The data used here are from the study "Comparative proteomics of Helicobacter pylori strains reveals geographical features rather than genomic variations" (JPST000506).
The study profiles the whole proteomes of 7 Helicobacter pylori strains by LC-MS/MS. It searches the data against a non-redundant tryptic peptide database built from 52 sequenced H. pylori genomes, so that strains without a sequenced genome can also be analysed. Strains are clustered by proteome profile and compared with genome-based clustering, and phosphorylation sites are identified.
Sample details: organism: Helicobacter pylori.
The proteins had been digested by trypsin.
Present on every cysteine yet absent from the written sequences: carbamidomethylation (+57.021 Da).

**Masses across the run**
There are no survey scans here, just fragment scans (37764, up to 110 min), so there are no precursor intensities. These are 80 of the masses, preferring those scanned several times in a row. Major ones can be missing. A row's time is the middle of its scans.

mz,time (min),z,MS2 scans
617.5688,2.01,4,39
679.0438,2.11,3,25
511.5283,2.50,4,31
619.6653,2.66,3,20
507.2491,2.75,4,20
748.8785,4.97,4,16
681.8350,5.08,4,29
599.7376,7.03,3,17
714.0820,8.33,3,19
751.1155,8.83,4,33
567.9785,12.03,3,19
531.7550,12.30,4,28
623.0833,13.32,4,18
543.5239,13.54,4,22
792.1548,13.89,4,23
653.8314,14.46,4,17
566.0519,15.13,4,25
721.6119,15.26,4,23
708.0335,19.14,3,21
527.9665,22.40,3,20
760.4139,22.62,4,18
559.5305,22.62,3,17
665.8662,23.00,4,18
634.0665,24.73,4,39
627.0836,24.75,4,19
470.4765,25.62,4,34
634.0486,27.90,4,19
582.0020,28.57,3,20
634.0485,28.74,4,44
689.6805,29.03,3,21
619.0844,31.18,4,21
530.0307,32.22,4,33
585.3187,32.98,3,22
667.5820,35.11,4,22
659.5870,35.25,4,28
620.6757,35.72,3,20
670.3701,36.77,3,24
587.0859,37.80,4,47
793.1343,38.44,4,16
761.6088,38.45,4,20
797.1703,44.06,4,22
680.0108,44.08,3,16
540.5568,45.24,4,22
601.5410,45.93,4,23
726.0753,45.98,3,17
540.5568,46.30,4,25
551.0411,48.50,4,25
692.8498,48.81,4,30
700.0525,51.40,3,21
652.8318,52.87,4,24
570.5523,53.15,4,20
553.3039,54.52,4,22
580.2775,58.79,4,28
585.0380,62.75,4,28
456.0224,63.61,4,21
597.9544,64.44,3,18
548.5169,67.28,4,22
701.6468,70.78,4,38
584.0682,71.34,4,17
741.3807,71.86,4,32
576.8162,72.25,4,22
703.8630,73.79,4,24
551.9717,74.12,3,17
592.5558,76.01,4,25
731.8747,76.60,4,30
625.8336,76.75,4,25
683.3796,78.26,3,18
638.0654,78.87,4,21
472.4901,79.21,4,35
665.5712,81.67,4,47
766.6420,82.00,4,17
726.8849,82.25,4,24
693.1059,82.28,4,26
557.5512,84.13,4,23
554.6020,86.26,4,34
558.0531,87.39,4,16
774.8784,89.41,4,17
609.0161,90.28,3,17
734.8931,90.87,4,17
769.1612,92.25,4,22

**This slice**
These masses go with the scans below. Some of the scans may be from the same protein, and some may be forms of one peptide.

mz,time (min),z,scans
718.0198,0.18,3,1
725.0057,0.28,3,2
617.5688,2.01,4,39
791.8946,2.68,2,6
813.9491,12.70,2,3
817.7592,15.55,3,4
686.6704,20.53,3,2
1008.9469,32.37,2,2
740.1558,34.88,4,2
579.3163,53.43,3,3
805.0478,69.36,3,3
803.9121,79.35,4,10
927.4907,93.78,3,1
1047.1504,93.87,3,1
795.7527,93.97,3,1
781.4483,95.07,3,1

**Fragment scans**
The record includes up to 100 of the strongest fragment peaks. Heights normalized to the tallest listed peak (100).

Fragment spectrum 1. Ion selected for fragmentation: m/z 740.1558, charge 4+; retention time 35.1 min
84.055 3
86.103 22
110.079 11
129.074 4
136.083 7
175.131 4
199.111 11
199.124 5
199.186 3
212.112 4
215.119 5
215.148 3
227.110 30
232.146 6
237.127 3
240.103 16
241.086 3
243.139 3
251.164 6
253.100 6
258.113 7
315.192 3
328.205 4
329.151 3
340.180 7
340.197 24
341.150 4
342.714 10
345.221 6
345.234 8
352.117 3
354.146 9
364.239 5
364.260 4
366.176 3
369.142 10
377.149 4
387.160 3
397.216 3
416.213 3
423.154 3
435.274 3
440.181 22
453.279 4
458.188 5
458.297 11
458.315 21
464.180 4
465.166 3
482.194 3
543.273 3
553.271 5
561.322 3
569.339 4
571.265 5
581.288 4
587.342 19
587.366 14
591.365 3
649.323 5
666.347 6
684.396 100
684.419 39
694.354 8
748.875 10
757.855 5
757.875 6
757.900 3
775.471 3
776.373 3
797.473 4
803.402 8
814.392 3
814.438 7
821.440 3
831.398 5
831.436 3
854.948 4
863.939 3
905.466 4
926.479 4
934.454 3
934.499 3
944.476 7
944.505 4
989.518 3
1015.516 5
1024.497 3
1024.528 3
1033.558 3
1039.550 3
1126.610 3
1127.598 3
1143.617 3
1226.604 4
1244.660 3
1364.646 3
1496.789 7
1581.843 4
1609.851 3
Putative peptide: EQEAILHLVQTHDLVTYGLIPELIGR (very high, 99%)
Peaks accounted for: 345.221 = y3 | 458.315 = y4 | 587.342 = y5 | 684.396 = y6 | 797.473 = y7 | 258.113 = b2 | 458.188 = b4 | 571.265 = b5 | 934.499 = b8 | 1033.558 = b9 | 757.875 = b13^2+ | 814.438 = b14^2+ | 543.273 = b14^3+ | 863.939 = b15^2+ | 1024.528 = b18^2+ | 569.339 = y5-H2O | 241.086 = b2-NH3 | 369.142 = b3-H2O | 440.181 = b4-H2O | 553.271 = b5-H2O | 666.347 = b6-H2O | 803.402 = b7-H2O | 1143.617 = b10-H2O | 1244.660 = b11-H2O | 748.875 = b13-H2O^2+ | 1609.851 = b14-H2O | 854.948 = b15-H2O^2+ | 905.466 = b16-H2O^2+ | 1015.516 = b18-H2O^2+ | 366.176 = int. HDL | 482.194 = int. QTHD

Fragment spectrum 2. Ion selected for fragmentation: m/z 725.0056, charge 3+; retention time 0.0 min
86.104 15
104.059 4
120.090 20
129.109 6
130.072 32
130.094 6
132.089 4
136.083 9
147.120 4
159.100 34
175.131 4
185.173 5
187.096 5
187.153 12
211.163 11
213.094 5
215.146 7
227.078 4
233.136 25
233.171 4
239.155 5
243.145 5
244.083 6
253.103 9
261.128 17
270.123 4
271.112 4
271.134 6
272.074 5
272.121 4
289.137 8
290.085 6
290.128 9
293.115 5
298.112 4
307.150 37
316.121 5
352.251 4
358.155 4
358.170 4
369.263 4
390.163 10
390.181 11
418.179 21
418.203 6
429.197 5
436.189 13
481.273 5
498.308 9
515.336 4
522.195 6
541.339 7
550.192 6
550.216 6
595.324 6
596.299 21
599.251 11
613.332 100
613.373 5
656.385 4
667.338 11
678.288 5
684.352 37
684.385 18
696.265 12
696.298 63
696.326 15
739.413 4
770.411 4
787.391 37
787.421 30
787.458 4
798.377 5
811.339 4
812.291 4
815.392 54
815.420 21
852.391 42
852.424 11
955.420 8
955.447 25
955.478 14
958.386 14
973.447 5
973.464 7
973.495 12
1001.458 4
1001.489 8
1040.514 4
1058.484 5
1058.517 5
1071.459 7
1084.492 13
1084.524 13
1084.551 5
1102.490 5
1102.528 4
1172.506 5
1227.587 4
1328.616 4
Putative peptide: RVLEDAMWTLFDPYECK (very high, 99%)
Peaks accounted for: 436.189 = y3 | 599.251 = y4 | 696.298 = y5 | 811.339 = y6 | 958.386 = y7 | 1172.506 = y9 | 369.263 = b3 | 498.308 = b4 | 613.332 = b5 | 815.420 = b7 | 1001.489 = b8 | 1102.528 = b9 | 418.179 = y3-H2O | 678.288 = y5-H2O | 239.155 = b2-NH3 | 481.273 = b4-NH3 | 595.324 = b5-H2O | 596.299 = b5-NH3 | 667.338 = b6-NH3 | 798.377 = b7-NH3 | 1084.524 = b9-H2O | 787.421 = a7 | 973.495 = a8 | 429.197 = int. LEDA

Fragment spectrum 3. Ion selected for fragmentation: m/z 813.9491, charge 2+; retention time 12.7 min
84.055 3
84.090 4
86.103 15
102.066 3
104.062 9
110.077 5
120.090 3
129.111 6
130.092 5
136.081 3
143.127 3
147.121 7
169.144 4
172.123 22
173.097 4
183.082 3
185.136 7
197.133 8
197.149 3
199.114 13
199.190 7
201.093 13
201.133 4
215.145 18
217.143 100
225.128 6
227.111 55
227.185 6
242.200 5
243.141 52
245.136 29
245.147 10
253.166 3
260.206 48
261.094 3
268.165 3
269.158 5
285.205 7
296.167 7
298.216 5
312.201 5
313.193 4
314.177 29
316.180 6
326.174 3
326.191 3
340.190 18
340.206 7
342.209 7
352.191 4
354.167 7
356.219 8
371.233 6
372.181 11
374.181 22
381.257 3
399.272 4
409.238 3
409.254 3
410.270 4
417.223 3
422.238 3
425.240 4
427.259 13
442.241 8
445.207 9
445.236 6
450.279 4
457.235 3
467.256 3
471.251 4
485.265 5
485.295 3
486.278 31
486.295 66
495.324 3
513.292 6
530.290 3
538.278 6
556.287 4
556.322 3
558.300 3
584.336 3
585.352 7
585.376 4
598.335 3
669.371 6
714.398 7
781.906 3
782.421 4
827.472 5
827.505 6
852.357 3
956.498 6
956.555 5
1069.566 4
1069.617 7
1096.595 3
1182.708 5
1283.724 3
Putative peptide: MLEALLELEVPEIK (very high, 99%)
Peaks accounted for: 486.295 = y4 | 585.352 = y5 | 714.398 = y6 | 827.472 = y7 | 1069.617 = y9 | 1182.708 = y10 | 245.136 = b2 | 374.181 = b3 | 445.207 = b4 | 558.300 = b5 | 371.233 = y3-H2O | 782.421 = b7-H2O

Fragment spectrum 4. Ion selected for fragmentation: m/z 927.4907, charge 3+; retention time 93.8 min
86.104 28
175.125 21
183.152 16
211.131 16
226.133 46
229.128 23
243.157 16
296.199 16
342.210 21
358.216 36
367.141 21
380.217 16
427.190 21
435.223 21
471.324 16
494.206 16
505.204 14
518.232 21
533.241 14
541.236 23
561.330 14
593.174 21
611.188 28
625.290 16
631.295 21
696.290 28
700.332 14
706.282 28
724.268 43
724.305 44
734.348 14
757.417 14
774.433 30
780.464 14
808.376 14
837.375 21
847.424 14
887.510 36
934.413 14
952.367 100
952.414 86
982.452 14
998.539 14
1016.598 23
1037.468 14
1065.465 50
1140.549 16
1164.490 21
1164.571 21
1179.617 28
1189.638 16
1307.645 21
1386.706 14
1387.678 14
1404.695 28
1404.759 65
Putative peptide: HGGDEDLLDIVLVPGAYELPFILER (low, 45%) / HGGDEDLLDLVLVPGAYELPFILER (low, 45%)
Peaks accounted for, assuming the first: 1404.759 = y12 | 367.141 = b4 | 837.375 = b8 | 952.414 = b9 | 1065.465 = b10 | 533.241 = b10^2+ | 1164.571 = b11 | 757.417 = y6-NH3 | 706.282 = b7-H2O | 358.216 = int. LPF

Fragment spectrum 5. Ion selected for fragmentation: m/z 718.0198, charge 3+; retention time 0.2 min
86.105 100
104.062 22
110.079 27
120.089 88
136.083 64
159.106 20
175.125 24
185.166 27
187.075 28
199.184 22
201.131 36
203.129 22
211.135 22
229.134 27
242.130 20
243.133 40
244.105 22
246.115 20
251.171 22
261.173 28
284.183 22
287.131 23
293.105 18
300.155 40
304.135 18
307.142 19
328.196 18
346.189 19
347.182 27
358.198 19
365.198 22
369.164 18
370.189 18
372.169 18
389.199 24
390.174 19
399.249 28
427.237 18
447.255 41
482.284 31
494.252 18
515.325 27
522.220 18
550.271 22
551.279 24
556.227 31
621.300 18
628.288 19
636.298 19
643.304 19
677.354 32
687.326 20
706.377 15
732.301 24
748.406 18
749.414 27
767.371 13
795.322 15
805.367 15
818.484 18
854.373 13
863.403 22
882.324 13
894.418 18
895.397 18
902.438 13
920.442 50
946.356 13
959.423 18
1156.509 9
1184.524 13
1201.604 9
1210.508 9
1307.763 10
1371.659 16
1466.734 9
Putative peptide: EGLIVSINENDGYAMVSVGGK (high, 90%)
Peaks accounted for: 447.255 = y5 | 677.354 = y7 | 748.406 = y8 | 187.075 = b2 | 300.155 = b3

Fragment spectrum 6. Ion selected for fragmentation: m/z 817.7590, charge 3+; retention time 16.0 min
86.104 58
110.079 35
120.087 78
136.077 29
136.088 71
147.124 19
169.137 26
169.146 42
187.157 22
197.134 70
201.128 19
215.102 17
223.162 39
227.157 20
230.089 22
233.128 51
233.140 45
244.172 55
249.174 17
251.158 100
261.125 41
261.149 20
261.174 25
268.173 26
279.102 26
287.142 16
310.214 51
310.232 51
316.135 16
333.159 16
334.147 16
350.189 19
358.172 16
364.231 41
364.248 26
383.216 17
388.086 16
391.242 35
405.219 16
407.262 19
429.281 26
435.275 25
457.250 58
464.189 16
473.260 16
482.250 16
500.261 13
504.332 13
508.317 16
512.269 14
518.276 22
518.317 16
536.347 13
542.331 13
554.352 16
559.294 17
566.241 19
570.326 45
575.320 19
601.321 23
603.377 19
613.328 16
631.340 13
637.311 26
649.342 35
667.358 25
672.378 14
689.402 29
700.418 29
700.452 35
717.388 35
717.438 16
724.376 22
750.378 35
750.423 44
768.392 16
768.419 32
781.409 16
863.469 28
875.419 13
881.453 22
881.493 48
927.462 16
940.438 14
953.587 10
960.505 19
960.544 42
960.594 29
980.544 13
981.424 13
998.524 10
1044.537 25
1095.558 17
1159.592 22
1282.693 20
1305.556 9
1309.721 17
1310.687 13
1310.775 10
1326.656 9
Putative peptide: LHIATMTLYDNAFPYPVLFPK (moderate, 75%) / none of these (very low, 25%)
Peaks accounted for: 603.377 = y5 | 700.452 = y6 | 960.544 = y8 | 364.231 = b3 | 435.275 = b4 | 667.358 = b6 | 768.419 = b7 | 881.493 = b8 | 1044.537 = b9 | 1159.592 = b10 | 637.311 = b11^2+ | 233.140 = b2-H2O | 518.317 = b5-H2O | 649.342 = b6-H2O | 863.469 = b8-H2O | 1326.656 = b12-H2O | 1095.558 = b19-H2O^2+ | 136.077 = Y immonium

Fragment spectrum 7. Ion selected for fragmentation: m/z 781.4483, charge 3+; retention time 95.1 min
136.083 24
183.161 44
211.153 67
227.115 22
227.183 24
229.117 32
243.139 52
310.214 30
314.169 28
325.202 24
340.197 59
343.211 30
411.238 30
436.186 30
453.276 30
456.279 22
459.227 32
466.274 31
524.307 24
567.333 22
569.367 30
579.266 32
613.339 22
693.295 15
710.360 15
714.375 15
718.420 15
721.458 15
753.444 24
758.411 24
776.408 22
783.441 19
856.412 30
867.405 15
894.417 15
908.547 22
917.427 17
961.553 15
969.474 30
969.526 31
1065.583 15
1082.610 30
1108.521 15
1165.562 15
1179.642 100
Putative peptide: LLTQLPLEAIAPLLENFYGVK (high, 90%)
Peaks accounted for: 466.274 = y4 | 613.339 = y5 | 856.412 = y7 | 1082.610 = y9 | 1179.642 = y10 | 456.279 = b4 | 569.367 = b5 | 908.547 = b8 | 710.360 = y6-NH3 | 1065.583 = y9-NH3 | 310.214 = b3-H2O | 961.553 = b9-H2O | 314.169 = int. LEA | 524.307 = int. PLEAI

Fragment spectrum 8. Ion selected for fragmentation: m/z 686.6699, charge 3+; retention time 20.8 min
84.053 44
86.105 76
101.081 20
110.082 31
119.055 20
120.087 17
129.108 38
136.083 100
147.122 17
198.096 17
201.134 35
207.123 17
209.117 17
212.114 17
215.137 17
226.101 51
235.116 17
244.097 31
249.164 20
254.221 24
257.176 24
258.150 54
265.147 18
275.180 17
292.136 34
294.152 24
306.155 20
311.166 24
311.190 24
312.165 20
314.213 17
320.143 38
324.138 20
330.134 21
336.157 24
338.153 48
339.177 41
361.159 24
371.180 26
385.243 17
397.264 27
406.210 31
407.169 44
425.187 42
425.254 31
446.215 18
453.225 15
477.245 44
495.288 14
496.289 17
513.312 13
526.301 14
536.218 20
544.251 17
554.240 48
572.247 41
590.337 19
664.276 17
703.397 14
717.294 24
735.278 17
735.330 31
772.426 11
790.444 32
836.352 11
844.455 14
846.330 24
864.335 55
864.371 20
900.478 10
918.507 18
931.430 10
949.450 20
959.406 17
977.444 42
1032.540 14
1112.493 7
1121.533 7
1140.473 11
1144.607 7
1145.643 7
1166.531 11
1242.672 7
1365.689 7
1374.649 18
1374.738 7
Putative peptide: EAHSFYELYQSLIAMQK (high, 90%)
Peaks accounted for: 406.210 = y3 | 477.245 = y4 | 590.337 = y5 | 790.444 = y7 | 918.507 = y8 | 572.247 = b5 | 977.444 = b8 | 772.426 = y7-H2O | 407.169 = b4-H2O | 554.240 = b5-H2O | 717.294 = b6-H2O | 846.330 = b7-H2O | 544.251 = a5

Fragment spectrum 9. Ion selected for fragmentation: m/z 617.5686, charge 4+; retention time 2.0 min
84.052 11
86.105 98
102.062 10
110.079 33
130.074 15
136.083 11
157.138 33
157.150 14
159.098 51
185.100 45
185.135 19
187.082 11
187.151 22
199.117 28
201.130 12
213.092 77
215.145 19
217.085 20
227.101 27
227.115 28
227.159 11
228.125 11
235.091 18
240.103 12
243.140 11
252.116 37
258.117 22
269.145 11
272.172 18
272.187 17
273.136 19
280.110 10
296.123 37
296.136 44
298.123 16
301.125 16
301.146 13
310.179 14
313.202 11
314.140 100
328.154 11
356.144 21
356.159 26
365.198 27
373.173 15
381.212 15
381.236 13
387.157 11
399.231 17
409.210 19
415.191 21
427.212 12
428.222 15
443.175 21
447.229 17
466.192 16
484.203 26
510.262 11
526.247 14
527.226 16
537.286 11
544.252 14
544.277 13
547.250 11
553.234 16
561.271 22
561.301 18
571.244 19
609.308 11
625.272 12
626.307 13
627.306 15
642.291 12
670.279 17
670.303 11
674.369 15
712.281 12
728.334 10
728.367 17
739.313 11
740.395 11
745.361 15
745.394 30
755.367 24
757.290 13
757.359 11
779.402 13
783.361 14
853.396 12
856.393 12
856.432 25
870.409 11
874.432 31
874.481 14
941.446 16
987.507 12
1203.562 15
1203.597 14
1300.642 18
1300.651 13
Putative peptide: ELSPAEQWLLPDTIEAINHYK (moderate, 75%) / none of these (very low, 25%)
Peaks accounted for: 310.179 = y2 | 447.229 = y3 | 561.271 = y4 | 674.369 = y5 | 745.394 = y6 | 874.432 = y7 | 987.507 = y8 | 1203.597 = y10 | 1300.651 = y11 | 427.212 = b4 | 627.306 = b6 | 755.367 = b7 | 941.446 = b8 | 544.252 = y4-NH3 | 728.367 = y6-NH3 | 856.432 = y7-H2O | 409.210 = b4-H2O

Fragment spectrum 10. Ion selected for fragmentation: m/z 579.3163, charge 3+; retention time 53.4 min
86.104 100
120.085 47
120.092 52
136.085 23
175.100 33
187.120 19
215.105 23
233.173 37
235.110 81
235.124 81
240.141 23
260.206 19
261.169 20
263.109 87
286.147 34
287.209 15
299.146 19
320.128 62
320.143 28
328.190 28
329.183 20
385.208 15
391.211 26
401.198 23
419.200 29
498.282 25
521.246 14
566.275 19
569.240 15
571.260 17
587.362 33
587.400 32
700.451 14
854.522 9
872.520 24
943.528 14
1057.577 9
Putative peptide: DFGVFINADGIDVLIK (high, 90%)
Peaks accounted for: 700.451 = y6 | 872.520 = y8 | 943.528 = y9 | 1057.577 = y10 | 320.128 = b3 | 419.200 = b4 | 235.110 = a2

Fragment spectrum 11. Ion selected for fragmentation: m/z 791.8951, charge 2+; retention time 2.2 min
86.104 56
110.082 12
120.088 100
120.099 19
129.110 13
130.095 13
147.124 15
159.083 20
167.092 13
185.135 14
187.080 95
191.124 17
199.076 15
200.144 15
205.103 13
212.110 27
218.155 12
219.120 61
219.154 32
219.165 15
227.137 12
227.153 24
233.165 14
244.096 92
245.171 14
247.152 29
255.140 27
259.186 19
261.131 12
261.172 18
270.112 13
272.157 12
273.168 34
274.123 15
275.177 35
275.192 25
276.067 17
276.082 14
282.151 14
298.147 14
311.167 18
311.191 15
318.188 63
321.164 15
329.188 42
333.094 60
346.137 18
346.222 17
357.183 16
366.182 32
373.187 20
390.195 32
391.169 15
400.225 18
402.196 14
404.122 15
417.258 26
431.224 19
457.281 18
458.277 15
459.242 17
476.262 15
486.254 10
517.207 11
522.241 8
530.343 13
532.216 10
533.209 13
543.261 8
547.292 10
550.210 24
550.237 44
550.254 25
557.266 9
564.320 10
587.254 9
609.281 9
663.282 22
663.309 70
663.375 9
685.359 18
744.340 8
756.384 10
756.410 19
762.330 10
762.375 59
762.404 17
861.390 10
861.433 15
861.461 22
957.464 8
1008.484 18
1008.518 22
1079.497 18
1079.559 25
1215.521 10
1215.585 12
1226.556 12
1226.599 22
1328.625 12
Putative peptide: GEGLFAFVVLCDGAK (very high, 99%)
Peaks accounted for: 390.195 = y4 | 550.237 = y5 | 663.309 = y6 | 762.375 = y7 | 861.461 = y8 | 431.224 = y8^2+ | 1008.518 = y9 | 1079.559 = y10 | 1226.599 = y11 | 244.096 = b3 | 357.183 = b4 | 532.216 = y5-H2O | 533.209 = y5-NH3 | 373.187 = y7-NH3^2+ | 557.266 = b6-H2O | 366.182 = int. FAF | 404.122 = int. CDGA

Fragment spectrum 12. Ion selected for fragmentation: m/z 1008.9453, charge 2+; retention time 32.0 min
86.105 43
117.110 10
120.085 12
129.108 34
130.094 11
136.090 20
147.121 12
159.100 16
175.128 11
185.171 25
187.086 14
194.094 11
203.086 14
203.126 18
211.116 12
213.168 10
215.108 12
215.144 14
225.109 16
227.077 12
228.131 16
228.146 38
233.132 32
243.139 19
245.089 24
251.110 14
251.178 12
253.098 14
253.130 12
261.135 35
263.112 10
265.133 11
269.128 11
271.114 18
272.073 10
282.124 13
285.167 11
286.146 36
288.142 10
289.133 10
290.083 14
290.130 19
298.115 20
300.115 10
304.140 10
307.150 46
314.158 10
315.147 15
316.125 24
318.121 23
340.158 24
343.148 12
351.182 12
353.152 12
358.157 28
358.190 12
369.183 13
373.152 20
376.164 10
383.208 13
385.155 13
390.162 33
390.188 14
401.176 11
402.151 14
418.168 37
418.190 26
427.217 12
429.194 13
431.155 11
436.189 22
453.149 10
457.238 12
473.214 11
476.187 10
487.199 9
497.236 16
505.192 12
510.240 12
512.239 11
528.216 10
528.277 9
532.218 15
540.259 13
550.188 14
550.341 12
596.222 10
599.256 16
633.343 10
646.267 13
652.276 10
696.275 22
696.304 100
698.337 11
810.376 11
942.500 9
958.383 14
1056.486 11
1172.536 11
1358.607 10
Compared with scan 2, this peptide measures about 156.12 Da lighter. The peaks in common include scan 2's y3, y4, y5 and y7.
Putative peptide: VLEDAMWTLFDPYECK (high, 90%)
Peaks accounted for: 307.150 = y2 | 436.189 = y3 | 599.256 = y4 | 696.304 = y5 | 958.383 = y7 | 1172.536 = y9 | 1358.607 = y10 | 457.238 = b4 | 528.277 = b5 | 289.133 = y2-H2O | 418.168 = y3-H2O

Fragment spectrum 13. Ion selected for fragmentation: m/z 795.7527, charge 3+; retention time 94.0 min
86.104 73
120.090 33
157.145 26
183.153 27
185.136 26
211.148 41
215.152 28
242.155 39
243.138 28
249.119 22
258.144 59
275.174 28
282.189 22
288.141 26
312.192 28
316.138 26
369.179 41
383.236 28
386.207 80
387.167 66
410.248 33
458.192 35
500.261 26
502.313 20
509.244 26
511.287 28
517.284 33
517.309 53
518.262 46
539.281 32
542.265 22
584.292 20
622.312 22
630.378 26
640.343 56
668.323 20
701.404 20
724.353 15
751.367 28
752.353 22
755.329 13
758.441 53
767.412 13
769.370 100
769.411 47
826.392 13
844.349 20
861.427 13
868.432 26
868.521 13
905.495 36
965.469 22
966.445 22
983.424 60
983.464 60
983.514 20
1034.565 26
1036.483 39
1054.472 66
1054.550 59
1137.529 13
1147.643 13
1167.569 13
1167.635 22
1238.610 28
Putative peptide: TPIAQEEVDALALEFGAIIEQK (very high, 99%)
Peaks accounted for: 275.174 = y2 | 630.378 = y5 | 758.441 = y7 | 905.495 = y8 | 1034.565 = y9 | 1147.643 = y10 | 312.192 = b3 | 383.236 = b4 | 511.287 = b5 | 769.370 = b7 | 868.432 = b8 | 983.464 = b9 | 1167.569 = b11 | 1238.610 = b12 | 258.144 = y2-NH3 | 386.207 = y3-H2O | 622.312 = b6-H2O | 751.367 = b7-H2O | 752.353 = b7-NH3 | 965.469 = b9-H2O | 966.445 = b9-NH3 | 1036.483 = b10-H2O | 539.281 = int. PIAQE | 668.323 = int. PIAQEE

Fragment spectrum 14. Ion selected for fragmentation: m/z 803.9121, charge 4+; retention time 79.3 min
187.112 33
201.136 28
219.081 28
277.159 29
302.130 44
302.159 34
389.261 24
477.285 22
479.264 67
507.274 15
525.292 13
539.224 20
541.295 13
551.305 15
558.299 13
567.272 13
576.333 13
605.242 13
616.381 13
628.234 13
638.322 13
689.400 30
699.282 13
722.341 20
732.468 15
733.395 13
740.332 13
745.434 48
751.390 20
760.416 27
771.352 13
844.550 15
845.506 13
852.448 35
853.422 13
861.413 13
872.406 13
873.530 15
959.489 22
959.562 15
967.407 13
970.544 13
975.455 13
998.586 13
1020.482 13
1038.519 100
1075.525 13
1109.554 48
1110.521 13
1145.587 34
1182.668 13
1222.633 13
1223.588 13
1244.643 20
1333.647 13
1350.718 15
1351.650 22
Putative peptide: HLDIPIAISDATSLTEAGYVGEDVENILTR (low, 60%) / none of these (low, 40%)
Peaks accounted for: 616.381 = y5 | 745.434 = y6 | 1145.587 = y10 | 1244.643 = y11 | 479.264 = b4 | 689.400 = b6 | 873.530 = b8 | 558.299 = b5-H2O

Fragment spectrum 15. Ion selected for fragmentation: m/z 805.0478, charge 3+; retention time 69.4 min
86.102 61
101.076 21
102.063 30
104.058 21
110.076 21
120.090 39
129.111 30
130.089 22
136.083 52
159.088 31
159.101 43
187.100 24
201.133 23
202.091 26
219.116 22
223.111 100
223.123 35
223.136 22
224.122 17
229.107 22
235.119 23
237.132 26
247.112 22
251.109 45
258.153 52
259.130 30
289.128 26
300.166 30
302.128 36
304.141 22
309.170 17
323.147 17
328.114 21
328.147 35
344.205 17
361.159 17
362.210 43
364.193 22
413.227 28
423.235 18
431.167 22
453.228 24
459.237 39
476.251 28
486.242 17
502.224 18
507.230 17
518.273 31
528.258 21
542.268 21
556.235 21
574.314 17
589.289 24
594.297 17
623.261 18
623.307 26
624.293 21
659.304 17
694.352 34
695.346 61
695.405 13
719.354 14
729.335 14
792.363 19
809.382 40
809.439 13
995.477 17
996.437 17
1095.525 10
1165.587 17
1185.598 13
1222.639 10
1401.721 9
Putative peptide: SYISTYGLEFSGLWDAFNSQK (high, 90%)
Peaks accounted for: 362.210 = y3 | 476.251 = y4 | 623.307 = y5 | 694.352 = y6 | 809.382 = y7 | 995.477 = y8 | 1165.587 = y10 | 251.109 = b2 | 364.193 = b3 | 130.089 = y1-NH3 | 258.153 = y2-NH3 | 792.363 = y7-NH3 | 223.111 = a2

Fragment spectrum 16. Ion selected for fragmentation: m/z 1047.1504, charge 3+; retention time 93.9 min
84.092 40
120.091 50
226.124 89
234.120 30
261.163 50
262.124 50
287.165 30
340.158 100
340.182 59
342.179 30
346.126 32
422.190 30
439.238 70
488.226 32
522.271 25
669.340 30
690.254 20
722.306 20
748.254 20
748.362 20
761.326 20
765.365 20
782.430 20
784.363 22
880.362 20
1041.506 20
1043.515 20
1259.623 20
Putative peptide: GYFPQNVSEEISGEETLYQWLFNFNK (low, 60%) / none of these (low, 40%)
Peaks accounted for: 522.271 = y4 | 669.340 = y5 | 782.430 = y6 | 1259.623 = y9 | 1041.506 = p-NH3^3+

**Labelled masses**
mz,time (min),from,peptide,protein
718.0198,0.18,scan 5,EGLIVSINENDGYAMVSVGGK,a variant or close relative of rpsA
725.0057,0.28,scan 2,RVLEDAMWTLFDPYECK,nrdA
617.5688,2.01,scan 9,ELSPAEQWLLPDTIEAINHYK (uncertain),-
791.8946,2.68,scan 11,GEGLFAFVVLCDGAK,acsA
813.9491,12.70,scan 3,MLEALLELEVPEIK,nusA
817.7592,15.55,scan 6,LHIATMTLYDNAFPYPVLFPK (uncertain),-
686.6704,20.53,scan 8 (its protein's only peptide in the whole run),EAHSFYELYQSLIAMQK,Histidine kinase (A0AAD1DB59) (rests on one peptide)
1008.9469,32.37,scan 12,VLEDAMWTLFDPYECK,nrdA
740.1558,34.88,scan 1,EQEAILHLVQTHDLVTYGLIPELIGR,clpX
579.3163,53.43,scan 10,DFGVFINADGIDVLIK,rpsA
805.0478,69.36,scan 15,SYISTYGLEFSGLWDAFNSQK,Outer membrane protein (A0A4Y4X4Z1)
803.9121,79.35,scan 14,HLDIPIAISDATSLTEAGYVGEDVENILTR (uncertain),"clpX, if the peptide is right"
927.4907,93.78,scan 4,HGGDEDLLDIVLVPGAYELPFILER (I or L uncertain),ribH
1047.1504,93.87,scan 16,GYFPQNVSEEISGEETLYQWLFNFNK (uncertain),"Probable ATP-binding protein YbiT (A0AAW9KN08), if the peptide is right"
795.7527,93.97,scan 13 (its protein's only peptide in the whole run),TPIAQEEVDALALEFGAIIEQK,phosphoglycolate phosphatase (A0A1Q9J8F5) (rests on one peptide)
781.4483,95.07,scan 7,LLTQLPLEAIAPLLENFYGVK,murE

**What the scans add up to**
- Scans 2 and 12: 2 peptides of Ribonucleoside-diphosphate reductase subunit alpha (nrdA, P55982). These scans cover residues 337-353 of its 788 residues.
- Scans 5 and 10: 2 peptides of Small ribosomal subunit protein bS1 (rpsA, P56008) or of its close relatives.